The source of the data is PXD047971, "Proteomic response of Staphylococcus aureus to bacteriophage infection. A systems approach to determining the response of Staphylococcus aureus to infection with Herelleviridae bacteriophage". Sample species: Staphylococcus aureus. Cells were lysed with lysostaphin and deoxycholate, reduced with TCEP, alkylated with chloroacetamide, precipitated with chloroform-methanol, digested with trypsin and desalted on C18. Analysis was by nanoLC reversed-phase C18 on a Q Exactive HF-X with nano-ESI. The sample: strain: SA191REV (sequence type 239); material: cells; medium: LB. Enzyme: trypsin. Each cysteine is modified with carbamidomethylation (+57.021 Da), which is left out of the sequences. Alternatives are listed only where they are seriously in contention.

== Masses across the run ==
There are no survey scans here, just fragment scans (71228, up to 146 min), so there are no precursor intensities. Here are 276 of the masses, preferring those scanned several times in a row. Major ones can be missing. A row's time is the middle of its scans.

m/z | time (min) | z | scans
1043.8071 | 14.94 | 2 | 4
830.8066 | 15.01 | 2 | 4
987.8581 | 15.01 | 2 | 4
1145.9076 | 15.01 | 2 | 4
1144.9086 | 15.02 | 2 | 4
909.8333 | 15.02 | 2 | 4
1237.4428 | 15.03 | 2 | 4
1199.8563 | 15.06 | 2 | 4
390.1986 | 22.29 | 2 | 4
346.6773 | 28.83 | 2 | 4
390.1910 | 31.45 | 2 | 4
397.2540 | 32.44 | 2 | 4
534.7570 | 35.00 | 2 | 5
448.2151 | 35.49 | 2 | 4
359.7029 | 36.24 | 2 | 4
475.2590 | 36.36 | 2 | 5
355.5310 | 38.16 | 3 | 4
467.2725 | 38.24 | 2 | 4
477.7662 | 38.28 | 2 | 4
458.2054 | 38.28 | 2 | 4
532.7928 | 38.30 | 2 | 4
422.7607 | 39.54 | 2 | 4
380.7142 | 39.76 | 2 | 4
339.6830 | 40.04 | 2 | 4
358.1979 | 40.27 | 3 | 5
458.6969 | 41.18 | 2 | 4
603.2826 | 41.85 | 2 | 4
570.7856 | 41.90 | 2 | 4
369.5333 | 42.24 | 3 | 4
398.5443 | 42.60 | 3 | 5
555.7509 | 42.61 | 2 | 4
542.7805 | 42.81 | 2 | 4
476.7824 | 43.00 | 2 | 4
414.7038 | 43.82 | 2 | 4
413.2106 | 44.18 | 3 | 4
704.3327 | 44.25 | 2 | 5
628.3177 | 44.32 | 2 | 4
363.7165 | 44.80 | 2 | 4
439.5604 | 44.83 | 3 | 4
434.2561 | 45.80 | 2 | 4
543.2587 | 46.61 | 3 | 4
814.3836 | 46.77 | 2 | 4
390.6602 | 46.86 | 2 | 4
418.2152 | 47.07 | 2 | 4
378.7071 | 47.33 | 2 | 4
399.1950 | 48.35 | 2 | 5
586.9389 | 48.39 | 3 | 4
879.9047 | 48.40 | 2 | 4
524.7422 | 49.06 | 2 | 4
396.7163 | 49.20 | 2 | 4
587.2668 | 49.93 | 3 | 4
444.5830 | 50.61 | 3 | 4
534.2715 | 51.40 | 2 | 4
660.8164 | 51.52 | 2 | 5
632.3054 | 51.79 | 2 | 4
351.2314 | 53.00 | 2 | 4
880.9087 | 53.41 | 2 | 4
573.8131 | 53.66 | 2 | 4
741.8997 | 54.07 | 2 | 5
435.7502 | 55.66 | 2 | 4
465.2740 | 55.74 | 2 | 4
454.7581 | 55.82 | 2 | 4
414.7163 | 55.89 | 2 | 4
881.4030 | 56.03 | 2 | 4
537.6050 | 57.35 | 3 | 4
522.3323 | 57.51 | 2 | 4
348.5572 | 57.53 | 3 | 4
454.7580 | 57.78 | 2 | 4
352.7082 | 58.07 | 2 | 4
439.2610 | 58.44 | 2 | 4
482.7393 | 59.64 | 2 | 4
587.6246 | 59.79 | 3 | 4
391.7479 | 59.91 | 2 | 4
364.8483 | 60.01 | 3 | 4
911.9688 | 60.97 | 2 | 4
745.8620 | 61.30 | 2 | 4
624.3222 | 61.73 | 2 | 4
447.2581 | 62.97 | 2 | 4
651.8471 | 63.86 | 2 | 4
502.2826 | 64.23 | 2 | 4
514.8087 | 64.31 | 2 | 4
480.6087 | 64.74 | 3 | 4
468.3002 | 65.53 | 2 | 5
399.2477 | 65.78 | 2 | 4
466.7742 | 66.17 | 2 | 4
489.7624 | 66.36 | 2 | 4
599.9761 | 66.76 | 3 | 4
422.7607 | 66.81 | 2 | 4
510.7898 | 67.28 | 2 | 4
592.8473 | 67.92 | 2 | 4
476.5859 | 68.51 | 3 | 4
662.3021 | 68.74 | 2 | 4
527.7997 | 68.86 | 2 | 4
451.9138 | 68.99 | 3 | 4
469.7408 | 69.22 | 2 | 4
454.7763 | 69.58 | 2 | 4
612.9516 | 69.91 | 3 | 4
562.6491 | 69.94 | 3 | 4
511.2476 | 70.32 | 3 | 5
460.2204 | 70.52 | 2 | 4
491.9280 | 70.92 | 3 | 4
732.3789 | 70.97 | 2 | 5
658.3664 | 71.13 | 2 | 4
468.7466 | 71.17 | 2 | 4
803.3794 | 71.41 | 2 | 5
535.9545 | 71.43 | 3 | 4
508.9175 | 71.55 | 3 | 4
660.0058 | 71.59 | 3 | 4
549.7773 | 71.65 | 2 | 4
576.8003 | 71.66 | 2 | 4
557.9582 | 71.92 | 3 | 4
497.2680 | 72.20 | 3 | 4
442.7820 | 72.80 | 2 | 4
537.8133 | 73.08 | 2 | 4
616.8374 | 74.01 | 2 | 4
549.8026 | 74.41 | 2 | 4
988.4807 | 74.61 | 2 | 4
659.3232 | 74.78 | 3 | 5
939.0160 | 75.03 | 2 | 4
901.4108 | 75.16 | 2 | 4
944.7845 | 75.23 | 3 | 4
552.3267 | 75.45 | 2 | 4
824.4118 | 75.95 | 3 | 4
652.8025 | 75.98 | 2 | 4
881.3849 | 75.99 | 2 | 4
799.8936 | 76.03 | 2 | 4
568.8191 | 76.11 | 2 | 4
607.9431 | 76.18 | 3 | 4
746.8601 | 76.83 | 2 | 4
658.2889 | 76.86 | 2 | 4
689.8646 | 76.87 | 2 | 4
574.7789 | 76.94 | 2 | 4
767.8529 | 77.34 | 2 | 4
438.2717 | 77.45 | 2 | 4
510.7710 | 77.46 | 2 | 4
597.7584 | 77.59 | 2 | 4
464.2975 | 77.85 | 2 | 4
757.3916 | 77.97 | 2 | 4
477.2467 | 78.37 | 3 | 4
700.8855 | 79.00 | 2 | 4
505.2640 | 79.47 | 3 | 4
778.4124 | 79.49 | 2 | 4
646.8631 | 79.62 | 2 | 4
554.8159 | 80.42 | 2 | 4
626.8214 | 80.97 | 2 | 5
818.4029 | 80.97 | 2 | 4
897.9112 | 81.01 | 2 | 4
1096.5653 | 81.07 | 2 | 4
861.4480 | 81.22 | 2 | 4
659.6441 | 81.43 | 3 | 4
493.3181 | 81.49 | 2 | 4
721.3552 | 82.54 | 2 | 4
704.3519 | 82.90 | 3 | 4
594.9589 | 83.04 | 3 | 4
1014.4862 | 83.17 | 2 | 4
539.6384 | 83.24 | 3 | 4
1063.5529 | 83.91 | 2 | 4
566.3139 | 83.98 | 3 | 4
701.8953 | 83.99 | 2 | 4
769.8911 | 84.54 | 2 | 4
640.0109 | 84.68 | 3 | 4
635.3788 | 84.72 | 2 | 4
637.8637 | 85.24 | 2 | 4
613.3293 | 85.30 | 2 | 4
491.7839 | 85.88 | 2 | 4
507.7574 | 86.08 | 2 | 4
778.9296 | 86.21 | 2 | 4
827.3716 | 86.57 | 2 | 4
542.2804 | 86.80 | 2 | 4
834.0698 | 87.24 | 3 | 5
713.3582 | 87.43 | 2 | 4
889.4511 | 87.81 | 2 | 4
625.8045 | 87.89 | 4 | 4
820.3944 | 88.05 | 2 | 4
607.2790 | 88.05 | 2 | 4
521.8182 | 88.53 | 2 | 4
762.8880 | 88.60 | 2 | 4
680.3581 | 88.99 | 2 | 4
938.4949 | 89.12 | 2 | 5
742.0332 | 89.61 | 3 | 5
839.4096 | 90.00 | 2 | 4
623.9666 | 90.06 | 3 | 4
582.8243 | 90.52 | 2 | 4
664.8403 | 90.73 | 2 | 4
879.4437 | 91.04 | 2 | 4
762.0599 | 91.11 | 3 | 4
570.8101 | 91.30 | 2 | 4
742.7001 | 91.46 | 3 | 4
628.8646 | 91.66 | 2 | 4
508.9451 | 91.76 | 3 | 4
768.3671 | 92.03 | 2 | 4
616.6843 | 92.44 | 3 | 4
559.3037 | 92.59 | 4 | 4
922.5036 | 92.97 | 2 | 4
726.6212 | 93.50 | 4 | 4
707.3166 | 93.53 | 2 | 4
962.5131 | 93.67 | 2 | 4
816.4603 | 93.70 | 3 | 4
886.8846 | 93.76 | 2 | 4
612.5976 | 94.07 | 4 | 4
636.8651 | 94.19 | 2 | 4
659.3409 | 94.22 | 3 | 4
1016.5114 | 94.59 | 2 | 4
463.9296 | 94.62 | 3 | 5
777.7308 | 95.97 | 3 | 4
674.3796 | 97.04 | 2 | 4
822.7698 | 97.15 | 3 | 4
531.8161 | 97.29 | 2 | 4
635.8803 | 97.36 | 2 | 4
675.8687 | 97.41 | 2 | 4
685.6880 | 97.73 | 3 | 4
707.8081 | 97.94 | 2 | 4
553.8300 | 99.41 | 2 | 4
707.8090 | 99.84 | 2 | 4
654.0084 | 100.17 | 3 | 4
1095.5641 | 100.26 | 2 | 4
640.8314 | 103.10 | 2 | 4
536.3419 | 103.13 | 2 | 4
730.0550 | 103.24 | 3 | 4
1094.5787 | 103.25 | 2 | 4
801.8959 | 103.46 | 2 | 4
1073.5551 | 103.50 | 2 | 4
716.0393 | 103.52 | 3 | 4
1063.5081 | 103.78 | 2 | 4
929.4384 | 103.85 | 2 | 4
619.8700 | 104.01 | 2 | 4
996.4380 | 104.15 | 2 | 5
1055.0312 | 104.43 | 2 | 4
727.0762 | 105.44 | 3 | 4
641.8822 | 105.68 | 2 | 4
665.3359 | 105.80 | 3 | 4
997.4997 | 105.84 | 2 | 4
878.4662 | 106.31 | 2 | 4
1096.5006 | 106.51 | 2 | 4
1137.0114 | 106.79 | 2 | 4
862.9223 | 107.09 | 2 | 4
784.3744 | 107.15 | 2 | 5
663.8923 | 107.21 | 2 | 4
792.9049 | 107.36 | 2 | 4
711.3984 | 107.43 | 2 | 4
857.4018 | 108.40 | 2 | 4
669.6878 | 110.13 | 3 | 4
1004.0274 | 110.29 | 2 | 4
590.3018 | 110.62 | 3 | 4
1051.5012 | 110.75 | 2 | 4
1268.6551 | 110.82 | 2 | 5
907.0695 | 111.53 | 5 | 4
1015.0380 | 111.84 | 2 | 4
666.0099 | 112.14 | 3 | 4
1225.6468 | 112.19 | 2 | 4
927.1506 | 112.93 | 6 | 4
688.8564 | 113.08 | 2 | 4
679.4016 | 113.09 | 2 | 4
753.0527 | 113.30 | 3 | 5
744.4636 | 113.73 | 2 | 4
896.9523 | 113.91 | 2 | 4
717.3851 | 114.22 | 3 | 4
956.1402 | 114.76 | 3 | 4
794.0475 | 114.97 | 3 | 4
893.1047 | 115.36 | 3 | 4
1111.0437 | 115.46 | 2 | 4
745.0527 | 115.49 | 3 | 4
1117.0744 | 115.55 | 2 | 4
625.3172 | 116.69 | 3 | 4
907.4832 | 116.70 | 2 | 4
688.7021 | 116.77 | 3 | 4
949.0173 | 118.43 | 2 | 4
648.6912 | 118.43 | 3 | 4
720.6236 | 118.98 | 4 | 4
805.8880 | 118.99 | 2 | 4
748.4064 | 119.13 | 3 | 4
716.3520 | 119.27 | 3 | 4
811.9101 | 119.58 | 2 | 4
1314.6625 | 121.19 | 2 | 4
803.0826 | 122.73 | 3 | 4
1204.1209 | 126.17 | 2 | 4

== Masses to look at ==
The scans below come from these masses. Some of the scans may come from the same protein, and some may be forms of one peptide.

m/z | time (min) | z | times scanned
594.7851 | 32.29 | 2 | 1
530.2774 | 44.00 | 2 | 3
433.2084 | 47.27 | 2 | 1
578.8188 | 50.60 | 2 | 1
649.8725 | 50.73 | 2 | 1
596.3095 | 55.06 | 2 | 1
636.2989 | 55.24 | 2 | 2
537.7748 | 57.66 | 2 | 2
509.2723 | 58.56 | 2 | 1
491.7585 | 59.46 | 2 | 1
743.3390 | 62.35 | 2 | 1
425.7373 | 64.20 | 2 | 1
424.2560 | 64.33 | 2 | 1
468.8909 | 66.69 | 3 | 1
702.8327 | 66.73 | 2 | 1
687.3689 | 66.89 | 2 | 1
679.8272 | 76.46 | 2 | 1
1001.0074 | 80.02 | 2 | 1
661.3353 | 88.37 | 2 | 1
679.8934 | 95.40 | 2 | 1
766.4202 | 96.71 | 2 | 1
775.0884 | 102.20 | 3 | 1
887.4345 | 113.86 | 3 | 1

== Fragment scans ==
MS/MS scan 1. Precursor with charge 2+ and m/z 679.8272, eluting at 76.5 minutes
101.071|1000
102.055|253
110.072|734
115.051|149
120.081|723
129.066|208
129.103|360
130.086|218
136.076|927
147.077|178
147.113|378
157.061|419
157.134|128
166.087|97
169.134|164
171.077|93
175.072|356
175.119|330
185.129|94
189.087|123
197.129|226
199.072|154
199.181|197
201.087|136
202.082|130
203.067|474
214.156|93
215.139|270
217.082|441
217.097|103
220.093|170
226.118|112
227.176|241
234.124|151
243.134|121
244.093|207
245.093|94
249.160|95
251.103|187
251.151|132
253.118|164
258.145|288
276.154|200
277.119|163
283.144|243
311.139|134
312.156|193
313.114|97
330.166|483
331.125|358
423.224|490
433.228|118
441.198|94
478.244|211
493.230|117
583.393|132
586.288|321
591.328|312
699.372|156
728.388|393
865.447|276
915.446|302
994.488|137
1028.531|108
Identified fragments: 101.07 (Imm-Q) | 136.08 (Imm-Y) | 120.08 (Imm-F) | 423.22 (y3) | 330.17 (internal LSE) | 203.07 (b2) | 147.11 (y1) | 129.10 (y1-18) | 331.13 (b3) | 175.07 (a2) | 586.29 (y4) | 915.45 (y7) | 258.15 (y2-18) | 102.06 (Imm-E) | 130.09 (y1-17) | 276.15 (y2) | 312.16 (internal LSE-18) | 699.37 (y5) | 493.23 (internal SELY) | 1028.53 (y8) | 313.11 (b3-18)
Shortlist:
- SDQLSELYFEK (99%)

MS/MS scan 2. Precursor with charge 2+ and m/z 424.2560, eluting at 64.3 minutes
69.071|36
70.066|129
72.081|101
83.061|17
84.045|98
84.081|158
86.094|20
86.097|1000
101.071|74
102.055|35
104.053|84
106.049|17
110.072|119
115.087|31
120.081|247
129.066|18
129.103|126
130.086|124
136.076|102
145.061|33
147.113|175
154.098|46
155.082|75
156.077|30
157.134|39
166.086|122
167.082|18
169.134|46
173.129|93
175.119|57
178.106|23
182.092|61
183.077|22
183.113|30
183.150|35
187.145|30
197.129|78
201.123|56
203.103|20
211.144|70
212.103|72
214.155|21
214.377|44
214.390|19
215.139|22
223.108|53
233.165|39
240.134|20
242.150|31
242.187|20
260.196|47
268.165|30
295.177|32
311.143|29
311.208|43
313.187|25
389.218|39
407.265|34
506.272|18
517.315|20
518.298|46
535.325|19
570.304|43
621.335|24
Identified fragments: 86.10 (Imm-L/I) | 120.08 (Imm-F) | 147.11 (y1) | 84.08 (Imm-K-17) | 129.10 (y1-18) | 130.09 (y1-17) | 84.05 (Imm-Q-17) | 101.07 (a1) | 182.09 (b2-18) | 260.20 (y2) | 518.30 (y4-17) | 570.30 (b5-18) | 389.22 (internal IQF) | 407.27 (y3) | 295.18 (b3-18) | 242.15 (internal IQ) | 268.17 (y4^2) | 313.19 (b3) | 183.08 (b2-17) | 214.16 (internal IQ-28) | 242.19 (y2-18) | 517.32 (y4-18) | 535.33 (y4)
Shortlist:
- QAIQFLK (95%)

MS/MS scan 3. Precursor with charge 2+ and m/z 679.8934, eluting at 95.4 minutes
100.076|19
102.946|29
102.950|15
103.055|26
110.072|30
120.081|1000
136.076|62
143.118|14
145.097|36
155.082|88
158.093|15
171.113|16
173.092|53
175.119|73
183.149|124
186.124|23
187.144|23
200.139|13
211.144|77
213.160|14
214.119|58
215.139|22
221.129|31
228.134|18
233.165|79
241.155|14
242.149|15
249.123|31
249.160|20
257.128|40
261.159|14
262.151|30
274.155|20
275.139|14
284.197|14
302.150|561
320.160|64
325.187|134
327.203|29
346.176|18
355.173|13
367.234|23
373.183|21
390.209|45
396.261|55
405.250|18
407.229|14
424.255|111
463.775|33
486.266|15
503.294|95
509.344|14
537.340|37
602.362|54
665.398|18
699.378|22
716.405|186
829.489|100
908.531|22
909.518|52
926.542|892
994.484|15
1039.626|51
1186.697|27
Identified fragments: 120.08 (Imm-F) | 926.54 (y8) | 302.15 (b3-18) | 716.41 (y6) | 325.19 (internal PLN) | 183.15 (internal LP-28) | 424.26 (internal PLNV) | 829.49 (y7) | 503.29 (y4) | 155.08 (b2-18) | 233.17 (internal FL-28) | 211.14 (internal LP) | 175.12 (y1) | 320.16 (b3) | 214.12 (internal NV) | 602.36 (y5) | 173.09 (b2) | 909.52 (y8-17) | 1039.63 (y9) | 390.21 (y3) | 537.34 (internal PLNVI) | 145.10 (a2) | 463.78 (y8^2) | 249.12 (internal TF) | 221.13 (internal TF-28) | 262.15 (y2) | 327.20 (internal LNV) | 1186.70 (y10) | 186.12 (internal NV-28) | 908.53 (y8-18) | 699.38 (y6-17) | 373.18 (y3-17) | 228.13 (internal LN) | 665.40 (internal PLNVIQ) | 158.09 (y1-17) | 486.27 (y4-17) | 242.15 (internal IQ) | 261.16 (internal FL) | 213.16 (internal VI) | 200.14 (internal LN-28)
Shortlist:
- ATFLPLNVIQSR (99%)

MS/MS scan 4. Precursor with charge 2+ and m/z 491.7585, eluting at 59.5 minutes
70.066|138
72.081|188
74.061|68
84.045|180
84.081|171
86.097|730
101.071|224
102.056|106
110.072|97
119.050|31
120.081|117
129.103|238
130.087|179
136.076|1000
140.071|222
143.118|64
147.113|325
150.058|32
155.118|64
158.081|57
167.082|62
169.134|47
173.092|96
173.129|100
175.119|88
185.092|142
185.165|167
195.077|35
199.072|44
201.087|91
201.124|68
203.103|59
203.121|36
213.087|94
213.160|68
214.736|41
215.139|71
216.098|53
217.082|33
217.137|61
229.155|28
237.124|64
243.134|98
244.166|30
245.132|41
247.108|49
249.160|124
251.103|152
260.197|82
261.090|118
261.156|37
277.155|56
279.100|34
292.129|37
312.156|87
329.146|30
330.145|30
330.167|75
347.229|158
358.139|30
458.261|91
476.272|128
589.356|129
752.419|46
Identified fragments: 136.08 (Imm-Y) | 86.10 (Imm-L/I) | 147.11 (y1) | 129.10 (y1-18) | 84.05 (Imm-E-18) | 130.09 (y1-17) | 84.08 (Imm-K-17) | 347.23 (y3) | 589.36 (y5) | 476.27 (y4) | 249.16 (internal YL-28) | 102.06 (a1) | 173.13 (internal SI-28) | 243.13 (internal LE) | 213.09 (b2-18) | 458.26 (y4-18) | 312.16 (internal LES-18) | 260.20 (y2) | 330.17 (internal LES) | 215.14 (internal LE-28) | 74.06 (Imm-T) | 201.12 (internal SI) | 203.10 (a2) | 277.16 (internal YL) | 752.42 (y6) | 199.07 (internal ES-18) | 217.08 (internal ES)
Shortlist:
- ETYLESIK (99%)

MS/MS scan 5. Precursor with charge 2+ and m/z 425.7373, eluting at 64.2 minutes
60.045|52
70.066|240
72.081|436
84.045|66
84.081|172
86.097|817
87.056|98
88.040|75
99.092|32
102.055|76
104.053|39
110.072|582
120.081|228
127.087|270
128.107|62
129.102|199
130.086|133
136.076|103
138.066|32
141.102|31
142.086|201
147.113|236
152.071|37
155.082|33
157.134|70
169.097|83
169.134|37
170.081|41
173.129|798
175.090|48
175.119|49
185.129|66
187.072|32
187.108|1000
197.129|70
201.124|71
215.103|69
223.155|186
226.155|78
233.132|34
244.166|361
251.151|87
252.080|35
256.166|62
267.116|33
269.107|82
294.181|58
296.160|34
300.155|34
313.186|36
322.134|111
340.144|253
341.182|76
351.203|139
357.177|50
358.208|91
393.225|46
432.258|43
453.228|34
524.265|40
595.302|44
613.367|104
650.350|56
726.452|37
Identified fragments: 86.10 (Imm-L/I) | 173.13 (a2) | 147.11 (y1) | 120.08 (Imm-F) | 129.10 (y1-18) | 84.08 (Imm-K-17) | 351.20 (y3) | 130.09 (y1-17) | 88.04 (Imm-D) | 201.12 (b2) | 294.18 (y2) | 650.35 (y6) | 60.05 (a1) | 357.18 (internal DAIG) | 300.16 (internal IDA)
Shortlist:
- SIDAIGFK (98%)

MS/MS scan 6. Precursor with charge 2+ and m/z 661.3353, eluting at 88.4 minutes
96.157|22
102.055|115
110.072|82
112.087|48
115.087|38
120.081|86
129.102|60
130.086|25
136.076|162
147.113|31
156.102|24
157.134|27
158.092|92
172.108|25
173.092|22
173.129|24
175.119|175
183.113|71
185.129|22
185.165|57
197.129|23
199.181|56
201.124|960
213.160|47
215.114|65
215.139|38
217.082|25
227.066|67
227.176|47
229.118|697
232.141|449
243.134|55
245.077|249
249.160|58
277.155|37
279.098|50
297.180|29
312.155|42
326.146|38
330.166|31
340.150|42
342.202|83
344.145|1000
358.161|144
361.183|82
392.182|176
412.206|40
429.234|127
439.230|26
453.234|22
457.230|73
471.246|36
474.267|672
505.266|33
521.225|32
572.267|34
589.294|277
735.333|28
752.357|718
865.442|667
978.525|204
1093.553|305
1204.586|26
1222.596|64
Identified fragments: 344.15 (b3) | 201.12 (a2) | 752.36 (y6) | 229.12 (b2) | 474.27 (y4) | 865.44 (y7) | 232.14 (y2) | 1093.55 (y9) | 589.29 (y5) | 245.08 (internal ED) | 978.53 (y8) | 392.18 (internal LYD) | 175.12 (y1) | 136.08 (Imm-Y) | 358.16 (internal EDI) | 429.23 (a4) | 102.06 (Imm-E) | 158.09 (y1-17) | 342.20 (internal DIL) | 361.18 (y3) | 457.23 (b4) | 227.07 (internal ED-18) | 215.11 (y2-17) | 1222.60 (y10) | 249.16 (internal LY-28) | 199.18 (internal IL-28) | 243.13 (internal LE) | 279.10 (internal YD) | 112.09 (Imm-R-17) | 227.18 (internal IL) | 340.15 (internal EDI-18) | 215.14 (internal LE-28) | 277.16 (internal LY) | 471.25 (internal EDIL) | 572.27 (y5-17) | 505.27 (internal DILY) | 521.23 (internal YDLE) | 735.33 (y6-17) | 1204.59 (y10-18) | 217.08 (internal ED-28)
Shortlist:
- VEDILYDLEGR (99%)

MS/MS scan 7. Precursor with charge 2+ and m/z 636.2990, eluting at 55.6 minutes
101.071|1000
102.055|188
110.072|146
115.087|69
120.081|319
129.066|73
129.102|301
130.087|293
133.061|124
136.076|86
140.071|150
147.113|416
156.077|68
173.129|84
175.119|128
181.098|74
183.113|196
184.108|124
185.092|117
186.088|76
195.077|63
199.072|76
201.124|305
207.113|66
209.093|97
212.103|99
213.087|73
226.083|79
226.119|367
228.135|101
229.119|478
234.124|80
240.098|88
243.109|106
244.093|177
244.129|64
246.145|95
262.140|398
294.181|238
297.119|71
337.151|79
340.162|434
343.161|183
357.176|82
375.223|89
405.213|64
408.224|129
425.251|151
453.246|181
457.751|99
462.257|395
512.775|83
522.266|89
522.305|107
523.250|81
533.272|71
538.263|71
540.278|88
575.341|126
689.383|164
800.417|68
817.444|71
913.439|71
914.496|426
Identified fragments: 101.07 (a1) | 147.11 (y1) | 120.08 (Imm-F) | 129.10 (y1-18) | 130.09 (y1-17) | 294.18 (y2) | 102.06 (Imm-E) | 212.10 (b2-18) | 213.09 (b2-17) | 533.27 (y4-17) | 913.44 (y7) | 405.21 (y3-17)
Shortlist:
- QTESFEQQFK (90%)

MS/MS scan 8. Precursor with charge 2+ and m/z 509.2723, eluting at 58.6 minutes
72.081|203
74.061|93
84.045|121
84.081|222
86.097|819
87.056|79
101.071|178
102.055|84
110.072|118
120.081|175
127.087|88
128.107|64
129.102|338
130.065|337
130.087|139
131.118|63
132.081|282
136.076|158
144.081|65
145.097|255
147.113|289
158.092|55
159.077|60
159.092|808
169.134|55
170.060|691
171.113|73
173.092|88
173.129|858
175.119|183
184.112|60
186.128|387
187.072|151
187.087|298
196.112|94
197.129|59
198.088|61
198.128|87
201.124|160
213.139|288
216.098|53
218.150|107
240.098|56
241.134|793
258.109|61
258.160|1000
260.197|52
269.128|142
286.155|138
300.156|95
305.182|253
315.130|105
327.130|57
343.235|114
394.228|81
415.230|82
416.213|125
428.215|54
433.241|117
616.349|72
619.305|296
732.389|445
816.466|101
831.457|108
Identified fragments: 258.16 (a2) | 86.10 (Imm-L/I) | 159.09 (Imm-W) | 732.39 (y7) | 129.10 (y1-18) | 619.31 (y6) | 147.11 (y1) | 305.18 (y3) | 84.08 (Imm-K-17) | 72.08 (Imm-V) | 101.07 (Imm-Q) | 201.12 (y2-17) | 130.09 (y1-17) | 286.16 (b2) | 416.21 (y4-17) | 84.05 (Imm-E-18) | 433.24 (y4) | 831.46 (y8) | 218.15 (y2) | 315.13 (internal GEQ) | 300.16 (internal LGE) | 102.06 (Imm-E) | 415.23 (y4-18) | 428.22 (internal LGEQ)
Shortlist:
- WVLGEQSAK (99%)

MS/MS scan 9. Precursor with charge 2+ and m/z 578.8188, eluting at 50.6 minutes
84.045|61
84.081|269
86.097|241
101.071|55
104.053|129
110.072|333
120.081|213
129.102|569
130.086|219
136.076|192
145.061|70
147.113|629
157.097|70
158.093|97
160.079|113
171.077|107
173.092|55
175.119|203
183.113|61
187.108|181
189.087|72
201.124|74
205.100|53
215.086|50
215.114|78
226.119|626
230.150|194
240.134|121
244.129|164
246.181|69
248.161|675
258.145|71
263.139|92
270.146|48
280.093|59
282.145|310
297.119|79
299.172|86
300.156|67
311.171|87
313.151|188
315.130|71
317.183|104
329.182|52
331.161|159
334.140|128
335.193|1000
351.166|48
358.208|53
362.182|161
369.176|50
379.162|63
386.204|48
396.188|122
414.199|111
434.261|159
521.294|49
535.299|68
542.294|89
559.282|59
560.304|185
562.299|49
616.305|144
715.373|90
Identified fragments: 147.11 (y1) | 129.10 (a2) | 84.08 (Imm-K-17) | 86.10 (Imm-L/I) | 130.09 (y1-17) | 230.15 (a3) | 187.11 (y2-17) | 331.16 (y4-17) | 616.31 (y7) | 240.13 (b3-18) | 715.37 (y8) | 311.17 (b4-18) | 258.15 (b3) | 157.10 (b2) | 559.28 (y6) | 329.18 (b4)
Shortlist:
- GVTAIVGPNGSGK (99%)

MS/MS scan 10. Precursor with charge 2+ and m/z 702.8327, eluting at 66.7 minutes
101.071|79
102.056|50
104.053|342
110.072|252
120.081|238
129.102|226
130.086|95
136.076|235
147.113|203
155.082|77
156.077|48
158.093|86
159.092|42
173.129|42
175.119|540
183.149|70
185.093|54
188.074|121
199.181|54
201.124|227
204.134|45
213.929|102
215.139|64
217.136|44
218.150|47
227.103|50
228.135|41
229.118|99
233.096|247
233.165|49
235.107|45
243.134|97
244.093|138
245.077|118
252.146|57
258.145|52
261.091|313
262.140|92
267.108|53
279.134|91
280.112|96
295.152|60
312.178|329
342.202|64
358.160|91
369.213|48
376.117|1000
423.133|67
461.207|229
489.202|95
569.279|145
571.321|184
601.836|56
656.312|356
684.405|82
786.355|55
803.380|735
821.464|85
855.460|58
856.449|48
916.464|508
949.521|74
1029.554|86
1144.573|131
Identified fragments: 376.12 (b3) | 803.38 (y7) | 175.12 (y1) | 916.46 (y8) | 656.31 (y6) | 104.05 (Imm-M) | 312.18 (y2) | 261.09 (b2) | 110.07 (Imm-H) | 233.10 (a2) | 120.08 (Imm-F) | 461.21 (a4) | 201.12 (internal DI-28) | 569.28 (y5) | 1144.57 (y10) | 245.08 (internal ED) | 229.12 (internal DI) | 489.20 (b4) | 358.16 (internal EDI) | 158.09 (y1-17) | 1029.55 (y9) | 342.20 (internal DII) | 295.15 (y2-17) | 786.36 (y7-17) | 267.11 (internal EH) | 102.06 (Imm-E) | 235.11 (internal FS)
Shortlist:
- MEDIIFSGAEHR (99%)

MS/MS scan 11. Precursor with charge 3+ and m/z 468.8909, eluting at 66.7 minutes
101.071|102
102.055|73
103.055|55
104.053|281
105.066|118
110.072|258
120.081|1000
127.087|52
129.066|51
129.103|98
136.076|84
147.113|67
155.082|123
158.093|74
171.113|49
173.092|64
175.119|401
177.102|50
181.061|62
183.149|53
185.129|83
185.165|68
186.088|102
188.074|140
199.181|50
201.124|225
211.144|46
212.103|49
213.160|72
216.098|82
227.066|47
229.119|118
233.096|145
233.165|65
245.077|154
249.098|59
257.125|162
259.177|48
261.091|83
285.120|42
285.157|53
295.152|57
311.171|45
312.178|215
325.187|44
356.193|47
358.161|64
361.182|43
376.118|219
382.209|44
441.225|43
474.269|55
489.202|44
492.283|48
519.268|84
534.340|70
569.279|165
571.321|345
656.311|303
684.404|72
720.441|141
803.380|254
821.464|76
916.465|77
The same neutral mass as scan 10, in a different charge state and at about the same time. Shared peaks include scan 10's b3, b4, y1, y2, y5, y6, y7 and y8.
Identified fragments: 120.08 (Imm-F) | 175.12 (y1) | 656.31 (y6) | 104.05 (Imm-M) | 110.07 (Imm-H) | 803.38 (y7) | 201.12 (internal DI-28) | 376.12 (b3) | 312.18 (y2) | 569.28 (y5) | 245.08 (internal ED) | 233.10 (a2) | 229.12 (internal DI) | 101.07 (internal GA-28) | 261.09 (b2) | 216.10 (internal SGA) | 916.47 (y8) | 158.09 (y1-17) | 102.06 (Imm-E) | 358.16 (internal EDI) | 295.15 (y2-17) | 129.07 (internal GA) | 227.07 (internal ED-18) | 489.20 (b4) | 441.23 (y3)
Shortlist:
- MEDIIFSGAEHR (99%)

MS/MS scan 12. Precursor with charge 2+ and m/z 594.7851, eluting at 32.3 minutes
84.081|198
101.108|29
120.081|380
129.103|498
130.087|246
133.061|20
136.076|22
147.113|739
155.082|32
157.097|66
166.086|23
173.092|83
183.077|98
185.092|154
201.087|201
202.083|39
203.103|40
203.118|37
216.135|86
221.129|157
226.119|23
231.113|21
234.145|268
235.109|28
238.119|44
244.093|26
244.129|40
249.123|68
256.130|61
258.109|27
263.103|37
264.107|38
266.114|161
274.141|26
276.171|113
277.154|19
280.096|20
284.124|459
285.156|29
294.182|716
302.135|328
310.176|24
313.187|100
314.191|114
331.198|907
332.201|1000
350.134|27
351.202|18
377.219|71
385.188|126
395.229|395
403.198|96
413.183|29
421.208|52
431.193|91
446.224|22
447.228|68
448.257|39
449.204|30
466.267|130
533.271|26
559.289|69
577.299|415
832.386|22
Identified fragments: 276.17 (y2) | 244.09 (b2) | 533.27 (y4) | 832.39 (y7)
Shortlist:
- DQINGQQETR (50%)

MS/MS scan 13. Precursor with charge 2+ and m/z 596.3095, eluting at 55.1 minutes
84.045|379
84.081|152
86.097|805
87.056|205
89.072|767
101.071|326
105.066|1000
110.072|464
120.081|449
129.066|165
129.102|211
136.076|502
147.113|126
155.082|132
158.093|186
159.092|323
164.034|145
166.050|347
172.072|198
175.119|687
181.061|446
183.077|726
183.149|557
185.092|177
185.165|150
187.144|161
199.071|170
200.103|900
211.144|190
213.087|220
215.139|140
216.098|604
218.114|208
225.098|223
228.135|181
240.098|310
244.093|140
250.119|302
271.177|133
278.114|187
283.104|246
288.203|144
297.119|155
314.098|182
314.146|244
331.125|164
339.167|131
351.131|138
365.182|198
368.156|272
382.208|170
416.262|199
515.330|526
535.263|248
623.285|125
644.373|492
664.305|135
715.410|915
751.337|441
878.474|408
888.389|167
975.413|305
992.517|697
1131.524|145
Identified fragments: 715.41 (y6) | 200.10 (b2) | 86.10 (Imm-L/I) | 183.08 (b2-17) | 992.52 (y8) | 175.12 (y1) | 515.33 (y4) | 136.08 (Imm-Y) | 644.37 (y5) | 878.47 (y7) | 84.05 (Imm-E-18) | 101.07 (Imm-Q) | 314.15 (b3) | 87.06 (Imm-N) | 416.26 (y3) | 158.09 (y1-17) | 297.12 (b3-17) | 288.20 (y2) | 271.18 (y2-17)
Shortlist:
- AQNYAEVQLR (99%)

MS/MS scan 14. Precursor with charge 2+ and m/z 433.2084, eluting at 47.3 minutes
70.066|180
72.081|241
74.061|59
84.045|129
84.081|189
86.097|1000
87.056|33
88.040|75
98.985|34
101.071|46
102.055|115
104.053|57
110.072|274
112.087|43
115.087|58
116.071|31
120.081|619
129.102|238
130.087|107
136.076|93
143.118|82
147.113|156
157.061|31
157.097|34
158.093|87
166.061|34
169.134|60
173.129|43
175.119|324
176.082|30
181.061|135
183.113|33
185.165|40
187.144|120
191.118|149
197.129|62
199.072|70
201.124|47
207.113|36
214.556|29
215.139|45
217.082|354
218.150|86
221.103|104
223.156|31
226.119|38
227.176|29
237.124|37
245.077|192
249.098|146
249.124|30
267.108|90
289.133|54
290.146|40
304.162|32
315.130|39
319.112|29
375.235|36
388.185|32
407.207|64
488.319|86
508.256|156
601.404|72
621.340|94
Identified fragments: 86.10 (Imm-L/I) | 217.08 (a2) | 175.12 (y1) | 245.08 (b2) | 508.26 (y4) | 84.05 (Imm-E-18) | 102.06 (Imm-E) | 621.34 (y5) | 158.09 (y1-17) | 88.04 (a1) | 407.21 (y3) | 74.06 (Imm-T) | 104.05 (Imm-M) | 289.13 (y2-17) | 112.09 (Imm-R-17)
Shortlist:
- DELTTMR (98%)

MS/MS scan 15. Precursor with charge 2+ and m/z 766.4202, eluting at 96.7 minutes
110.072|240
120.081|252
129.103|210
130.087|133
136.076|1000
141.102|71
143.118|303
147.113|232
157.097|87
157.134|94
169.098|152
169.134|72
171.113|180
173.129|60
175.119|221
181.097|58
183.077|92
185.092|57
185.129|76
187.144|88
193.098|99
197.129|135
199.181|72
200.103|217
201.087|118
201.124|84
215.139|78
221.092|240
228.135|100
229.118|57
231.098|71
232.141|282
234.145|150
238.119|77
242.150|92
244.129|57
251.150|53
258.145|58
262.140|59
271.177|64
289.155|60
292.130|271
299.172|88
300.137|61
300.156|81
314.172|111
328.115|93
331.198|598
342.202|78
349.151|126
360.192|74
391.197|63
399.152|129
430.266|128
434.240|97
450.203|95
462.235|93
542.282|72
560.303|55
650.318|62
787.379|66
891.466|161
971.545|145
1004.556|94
Identified fragments: 136.08 (Imm-Y) | 331.20 (y3) | 143.12 (a2) | 292.13 (internal YGA) | 147.11 (y1) | 129.10 (y1-18) | 171.11 (b2) | 234.15 (y2) | 971.55 (y9) | 130.09 (y1-17) | 430.27 (y4) | 314.17 (y3-17) | 228.14 (internal GAV) | 434.24 (a5) | 462.24 (b5) | 242.15 (internal AVA) | 299.17 (internal GAVA) | 300.16 (internal VAE) | 342.20 (internal IID) | 391.20 (b4)
Shortlist:
- GIYGAVAEIIDVPSK (99%)

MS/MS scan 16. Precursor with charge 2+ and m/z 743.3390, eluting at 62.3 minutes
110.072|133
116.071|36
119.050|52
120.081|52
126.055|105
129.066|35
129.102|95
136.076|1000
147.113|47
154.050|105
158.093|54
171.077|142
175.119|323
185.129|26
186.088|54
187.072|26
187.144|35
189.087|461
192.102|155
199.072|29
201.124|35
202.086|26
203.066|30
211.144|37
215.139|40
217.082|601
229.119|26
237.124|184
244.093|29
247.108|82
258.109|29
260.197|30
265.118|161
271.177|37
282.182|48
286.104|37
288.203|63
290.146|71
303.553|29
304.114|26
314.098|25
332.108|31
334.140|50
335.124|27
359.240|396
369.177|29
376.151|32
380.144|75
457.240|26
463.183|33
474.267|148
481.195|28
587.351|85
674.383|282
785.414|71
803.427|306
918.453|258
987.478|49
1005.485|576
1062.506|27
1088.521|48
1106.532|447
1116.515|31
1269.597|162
Identified fragments: 136.08 (Imm-Y) | 217.08 (b2) | 1005.49 (y9) | 189.09 (a2) | 1106.53 (y10) | 359.24 (y3) | 175.12 (y1) | 803.43 (y7) | 674.38 (y6) | 918.45 (y8) | 237.12 (internal YT-28) | 1269.60 (y11) | 265.12 (internal YT) | 474.27 (y4) | 587.35 (y5) | 247.11 (internal YT-18) | 380.14 (b3) | 785.41 (y7-18) | 288.20 (y2) | 158.09 (y1-17) | 987.48 (y9-18) | 1088.52 (y10-18) | 286.10 (internal TSD-18) | 271.18 (y2-17) | 201.12 (internal SI) | 463.18 (b4-18) | 332.11 (internal SDE) | 203.07 (internal SD) | 199.07 (b2-18) | 481.20 (b4) | 187.07 (internal DA) | 457.24 (y4-17) | 185.13 (internal AL) | 304.11 (internal TSD) | 229.12 (internal ID) | 314.10 (internal SDE-18)
Shortlist:
- SEYTSDESIDALR (99%)

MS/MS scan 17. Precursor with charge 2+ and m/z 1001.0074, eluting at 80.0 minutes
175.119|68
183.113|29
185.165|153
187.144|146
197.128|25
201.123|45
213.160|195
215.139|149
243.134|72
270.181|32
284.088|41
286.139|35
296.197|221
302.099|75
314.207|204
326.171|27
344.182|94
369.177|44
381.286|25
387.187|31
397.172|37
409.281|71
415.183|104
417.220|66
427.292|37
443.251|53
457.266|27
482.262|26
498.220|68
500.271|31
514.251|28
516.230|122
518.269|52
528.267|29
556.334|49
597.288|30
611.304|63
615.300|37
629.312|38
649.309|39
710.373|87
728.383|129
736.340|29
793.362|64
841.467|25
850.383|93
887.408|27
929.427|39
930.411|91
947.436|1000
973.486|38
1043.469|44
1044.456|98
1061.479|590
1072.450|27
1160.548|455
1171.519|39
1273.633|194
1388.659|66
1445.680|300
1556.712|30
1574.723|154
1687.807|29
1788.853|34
Identified fragments: 947.44 (y11) | 1061.48 (y12) | 1160.55 (y13) | 1445.68 (y16) | 296.20 (b3-18) | 314.21 (b3) | 213.16 (b2) | 1273.63 (y14) | 1574.72 (y17) | 185.17 (a2) | 215.14 (internal TL) | 187.14 (internal TL-28) | 728.38 (b7) | 415.18 (internal LEGD) | 1044.46 (y12-17) | 344.18 (internal TLE) | 850.38 (y10) | 930.41 (y11-17) | 710.37 (b7-18) | 302.10 (internal EGD) | 243.13 (internal LE) | 409.28 (b4-18) | 175.12 (y1) | 1388.66 (y15) | 417.22 (y5) | 793.36 (y9) | 443.25 (internal VTLE) | 518.27 (y6) | 556.33 (b5) | 201.12 (internal VT) | 1043.47 (y12-18) | 284.09 (internal EGD-18) | 649.31 (y7) | 929.43 (y11-18) | 427.29 (b4) | 286.14 (internal GDI) | 1788.85 (y19) | 1556.71 (y17-18) | 736.34 (y8) | 1687.81 (y18) | 183.11 (internal VT-18) | 326.17 (internal TLE-18) | 841.47 (b8) | 197.13 (internal TL-18)
Shortlist:
- IVTLEGDIVNPGGSMTGGGAR (99%)

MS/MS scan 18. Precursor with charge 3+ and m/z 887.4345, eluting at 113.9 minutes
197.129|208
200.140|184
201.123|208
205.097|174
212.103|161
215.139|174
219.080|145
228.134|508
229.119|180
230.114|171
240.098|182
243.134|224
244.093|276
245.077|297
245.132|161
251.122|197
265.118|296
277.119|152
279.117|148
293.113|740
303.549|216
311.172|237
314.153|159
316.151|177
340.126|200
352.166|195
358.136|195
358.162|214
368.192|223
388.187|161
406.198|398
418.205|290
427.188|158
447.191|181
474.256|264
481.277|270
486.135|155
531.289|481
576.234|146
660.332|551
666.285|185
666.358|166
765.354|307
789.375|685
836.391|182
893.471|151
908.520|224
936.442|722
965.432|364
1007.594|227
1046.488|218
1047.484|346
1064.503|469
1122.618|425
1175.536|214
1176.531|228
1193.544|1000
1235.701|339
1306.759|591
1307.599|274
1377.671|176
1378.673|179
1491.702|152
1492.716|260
Identified fragments: 1193.54 (y9) | 936.44 (y7) | 789.38 (y6) | 660.33 (y5) | 531.29 (y4) | 1064.50 (y8) | 1047.48 (y8-17) | 418.21 (y3) | 1492.72 (y12 13C) | 311.17 (internal PVN) | 1176.53 (y9-18 13C) | 368.19 (internal GPVN) | 1046.49 (y8-18) | 358.16 (internal IDE) | 1175.54 (y9-18) | 447.19 (b4) | 1378.67 (y11 13C) | 316.15 (internal SID) | 1377.67 (y11) | 314.15 (b3-18) | 1491.70 (y12) | 576.23 (b5) | 219.08 (b2)
Shortlist:
- MSIDELGPVNLNAIEQFEELNER (99%)

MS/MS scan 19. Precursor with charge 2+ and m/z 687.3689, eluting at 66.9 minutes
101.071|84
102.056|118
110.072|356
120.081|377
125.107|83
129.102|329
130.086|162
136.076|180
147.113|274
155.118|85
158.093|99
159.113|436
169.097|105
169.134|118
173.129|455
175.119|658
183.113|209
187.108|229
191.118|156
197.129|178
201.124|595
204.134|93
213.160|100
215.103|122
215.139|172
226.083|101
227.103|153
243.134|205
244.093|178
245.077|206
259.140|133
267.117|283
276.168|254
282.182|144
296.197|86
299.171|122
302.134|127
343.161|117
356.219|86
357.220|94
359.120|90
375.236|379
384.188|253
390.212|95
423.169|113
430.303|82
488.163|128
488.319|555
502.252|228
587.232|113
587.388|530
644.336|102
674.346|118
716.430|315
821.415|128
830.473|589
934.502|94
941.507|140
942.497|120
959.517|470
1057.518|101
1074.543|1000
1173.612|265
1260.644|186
Identified fragments: 1074.54 (y9) | 175.12 (y1) | 201.12 (b2) | 830.47 (y7) | 488.32 (y4) | 587.39 (y5) | 959.52 (y8) | 173.13 (a2) | 159.11 (internal SV-28) | 375.24 (y3) | 716.43 (y6) | 1173.61 (y10) | 276.17 (y2) | 187.11 (internal SV) | 183.11 (b2-18) | 245.08 (internal DE) | 1260.64 (y11) | 244.09 (internal EN) | 282.18 (b3-18) | 941.51 (y8-18) | 259.14 (y2-17) | 488.16 (internal DENE) | 302.13 (internal SVD) | 215.10 (internal VD) | 942.50 (y8-17) | 102.06 (Imm-E) | 343.16 (internal NEV) | 169.10 (internal SV-18) | 226.08 (internal EN-18) | 1057.52 (y9-17) | 213.16 (internal VI) | 158.09 (y1-17) | 359.12 (internal DEN)
Shortlist:
- LSVDENEVIVTR (99%)

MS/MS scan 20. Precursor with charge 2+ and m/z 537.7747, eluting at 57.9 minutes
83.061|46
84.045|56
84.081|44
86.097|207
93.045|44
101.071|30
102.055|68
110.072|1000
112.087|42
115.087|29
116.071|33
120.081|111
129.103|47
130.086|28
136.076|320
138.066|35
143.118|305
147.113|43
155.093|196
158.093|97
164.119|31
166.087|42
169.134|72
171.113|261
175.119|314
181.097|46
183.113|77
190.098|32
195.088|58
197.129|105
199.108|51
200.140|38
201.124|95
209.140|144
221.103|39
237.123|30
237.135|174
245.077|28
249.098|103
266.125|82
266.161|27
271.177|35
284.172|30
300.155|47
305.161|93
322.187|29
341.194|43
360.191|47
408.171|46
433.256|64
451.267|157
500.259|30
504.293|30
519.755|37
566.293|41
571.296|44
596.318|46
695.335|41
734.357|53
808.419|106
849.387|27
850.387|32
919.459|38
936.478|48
Identified fragments: 110.07 (Imm-H) | 136.08 (Imm-Y) | 175.12 (y1) | 86.10 (Imm-L/I) | 451.27 (y3) | 808.42 (y6) | 249.10 (b2-17) | 158.09 (y1-17) | 266.13 (b2) | 102.06 (Imm-E) | 433.26 (y3-18) | 84.05 (Imm-E-18) | 936.48 (y7) | 112.09 (Imm-R-17) | 695.34 (y5) | 566.29 (y4) | 919.46 (y7-17) | 271.18 (y2-17) | 101.07 (Imm-Q) | 245.08 (internal ED)
Shortlist:
- HQLEDYLR isolated at M+1 (99%)

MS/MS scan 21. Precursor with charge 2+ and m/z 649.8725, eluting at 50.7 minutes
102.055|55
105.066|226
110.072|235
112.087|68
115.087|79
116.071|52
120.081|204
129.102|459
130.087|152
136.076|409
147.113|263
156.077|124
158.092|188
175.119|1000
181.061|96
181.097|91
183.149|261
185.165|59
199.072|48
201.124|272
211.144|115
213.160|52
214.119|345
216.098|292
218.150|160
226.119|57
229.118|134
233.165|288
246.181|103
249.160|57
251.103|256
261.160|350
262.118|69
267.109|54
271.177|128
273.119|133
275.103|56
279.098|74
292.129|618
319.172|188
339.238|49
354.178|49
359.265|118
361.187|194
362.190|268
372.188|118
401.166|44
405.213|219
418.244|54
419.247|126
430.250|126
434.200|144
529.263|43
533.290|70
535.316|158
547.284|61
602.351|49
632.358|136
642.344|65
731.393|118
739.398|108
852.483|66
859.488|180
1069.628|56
Identified fragments: 129.10 (y1-18) | 201.12 (a2) | 147.11 (y1) | 859.49 (y8) | 218.15 (y2) | 535.32 (y10^2) | 130.09 (y1-17) | 229.12 (b2) | 430.25 (y8^2) | 731.39 (y7) | 1069.63 (y10) | 102.06 (Imm-E) | 602.35 (y6)
Shortlist:
- VEPLKEEAAIAK isolated at M+1 (99%)

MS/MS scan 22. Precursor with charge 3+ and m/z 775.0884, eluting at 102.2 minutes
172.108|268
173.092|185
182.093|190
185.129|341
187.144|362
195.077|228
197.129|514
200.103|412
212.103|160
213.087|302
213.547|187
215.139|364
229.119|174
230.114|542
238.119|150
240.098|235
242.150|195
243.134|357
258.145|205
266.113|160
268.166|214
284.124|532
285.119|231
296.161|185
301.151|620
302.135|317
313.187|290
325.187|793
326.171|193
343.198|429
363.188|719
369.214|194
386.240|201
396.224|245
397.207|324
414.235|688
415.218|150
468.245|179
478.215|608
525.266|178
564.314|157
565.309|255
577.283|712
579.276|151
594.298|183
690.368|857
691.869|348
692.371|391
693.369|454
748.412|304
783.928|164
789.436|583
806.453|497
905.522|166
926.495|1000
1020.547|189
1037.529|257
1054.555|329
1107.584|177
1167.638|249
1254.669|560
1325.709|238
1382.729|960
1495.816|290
Identified fragments: 926.50 (y8) | 1382.73 (y13) | 690.37 (y6) | 325.19 (b3-18) | 363.19 (y3) | 577.28 (y5) | 414.24 (b4) | 301.15 (internal TQA) | 478.22 (y4) | 789.44 (y7) | 1254.67 (y11) | 230.11 (internal TQ) | 284.12 (internal ETA-18) | 197.13 (b2-18) | 343.20 (b3) | 200.10 (internal QA) | 692.37 (y13^2 13C) | 215.14 (b2) | 187.14 (a2) | 243.13 (internal IE) | 691.87 (y13^2) | 185.13 (internal AI) | 1054.56 (y9) | 397.21 (b4-17) | 302.14 (internal ETA) | 748.41 (y14^2) | 313.19 (internal QAI) | 1495.82 (y14) | 172.11 (internal QA-28) | 1037.53 (y9-17) | 1167.64 (y10) | 396.22 (b4-18) | 1325.71 (y12) | 258.15 (y2-18) | 386.24 (a4) | 242.15 (internal LQ) | 326.17 (b3-17) | 173.09 (y3-18^2) | 783.93 (y15^2) | 212.10 (internal TQ-18) | 415.22 (internal AIET)
Shortlist:
- LTQAIETALGASLQHVIVDSEK (99%)

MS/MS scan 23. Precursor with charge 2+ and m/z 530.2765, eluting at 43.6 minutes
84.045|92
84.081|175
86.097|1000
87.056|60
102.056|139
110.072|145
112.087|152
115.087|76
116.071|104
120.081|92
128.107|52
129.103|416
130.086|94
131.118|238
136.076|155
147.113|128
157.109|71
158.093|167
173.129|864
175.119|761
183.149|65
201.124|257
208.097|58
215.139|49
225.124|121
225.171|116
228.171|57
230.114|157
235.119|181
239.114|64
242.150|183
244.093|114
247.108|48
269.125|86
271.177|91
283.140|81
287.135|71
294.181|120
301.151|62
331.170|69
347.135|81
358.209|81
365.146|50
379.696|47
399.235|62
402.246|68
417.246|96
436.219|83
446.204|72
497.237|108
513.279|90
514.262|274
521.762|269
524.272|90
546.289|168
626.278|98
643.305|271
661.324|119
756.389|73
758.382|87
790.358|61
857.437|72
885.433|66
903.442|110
Identified fragments: 86.10 (Imm-L/I) | 175.12 (y1) | 514.26 (b4) | 643.31 (b5) | 521.76 (precursor-17^2) | 546.29 (y4) | 158.09 (y1-17) | 112.09 (Imm-R-17) | 102.06 (Imm-E) | 903.44 (y7) | 497.24 (b4-17) | 626.28 (b5-17) | 417.25 (y3) | 84.05 (Imm-E-18) | 756.39 (b6) | 857.44 (a7) | 287.14 (y2-17) | 157.11 (y1-18) | 885.43 (b7) | 399.24 (b3) | 790.36 (y6)
Shortlist:
- RLEDEIER (99%)

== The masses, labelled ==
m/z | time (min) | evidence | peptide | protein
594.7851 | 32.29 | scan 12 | DQINGQQETR (only a guess) | smc, if the peptide is right
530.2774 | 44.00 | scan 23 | RLEDEIER | smc
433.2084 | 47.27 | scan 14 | DELTTMR | smc
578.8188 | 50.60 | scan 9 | GVTAIVGPNGSGK | smc
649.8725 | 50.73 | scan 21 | VEPLKEEAAIAK isolated at M+1 | smc
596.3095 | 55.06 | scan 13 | AQNYAEVQLR | smc
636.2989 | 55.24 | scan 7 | QTESFEQQFK | smc
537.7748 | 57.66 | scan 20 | HQLEDYLR isolated at M+1 | smc
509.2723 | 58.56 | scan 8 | WVLGEQSAK | smc
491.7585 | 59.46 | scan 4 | ETYLESIK | smc
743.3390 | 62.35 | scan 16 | SEYTSDESIDALR | smc
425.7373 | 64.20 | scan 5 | SIDAIGFK | smc
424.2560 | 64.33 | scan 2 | QAIQFLK | smc
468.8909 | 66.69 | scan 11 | MEDIIFSGAEHR | smc
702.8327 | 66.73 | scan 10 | MEDIIFSGAEHR | smc
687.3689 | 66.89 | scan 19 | LSVDENEVIVTR | smc
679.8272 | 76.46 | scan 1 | SDQLSELYFEK | smc
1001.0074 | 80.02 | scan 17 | IVTLEGDIVNPGGSMTGGGAR | smc
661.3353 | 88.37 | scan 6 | VEDILYDLEGR | smc
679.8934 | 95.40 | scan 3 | ATFLPLNVIQSR | smc
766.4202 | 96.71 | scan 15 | GIYGAVAEIIDVPSK | smc
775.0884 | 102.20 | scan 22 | LTQAIETALGASLQHVIVDSEK | smc
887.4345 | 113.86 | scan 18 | MSIDELGPVNLNAIEQFEELNER | smc

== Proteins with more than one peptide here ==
- Scans 1, 2, 3, 4, 5, 6, 7, 8, 9, 10, 11, 13, 14, 15, 16, 17, 18, 19, 20, 21, 22 and 23: 21 peptides of Chromosome partition protein Smc (smc, A0A6G4IZ14). These scans cover residues 6-13, 26-38, 47-55, 62-73, 75-84, 92-103, 192-214, 521-557, 561-567, 574-585, 648-668, 678-702, 708-718, 774-781, 786-793, 958-970 and 978-1000 of its 1188 residues. Scan 12 may belong here too.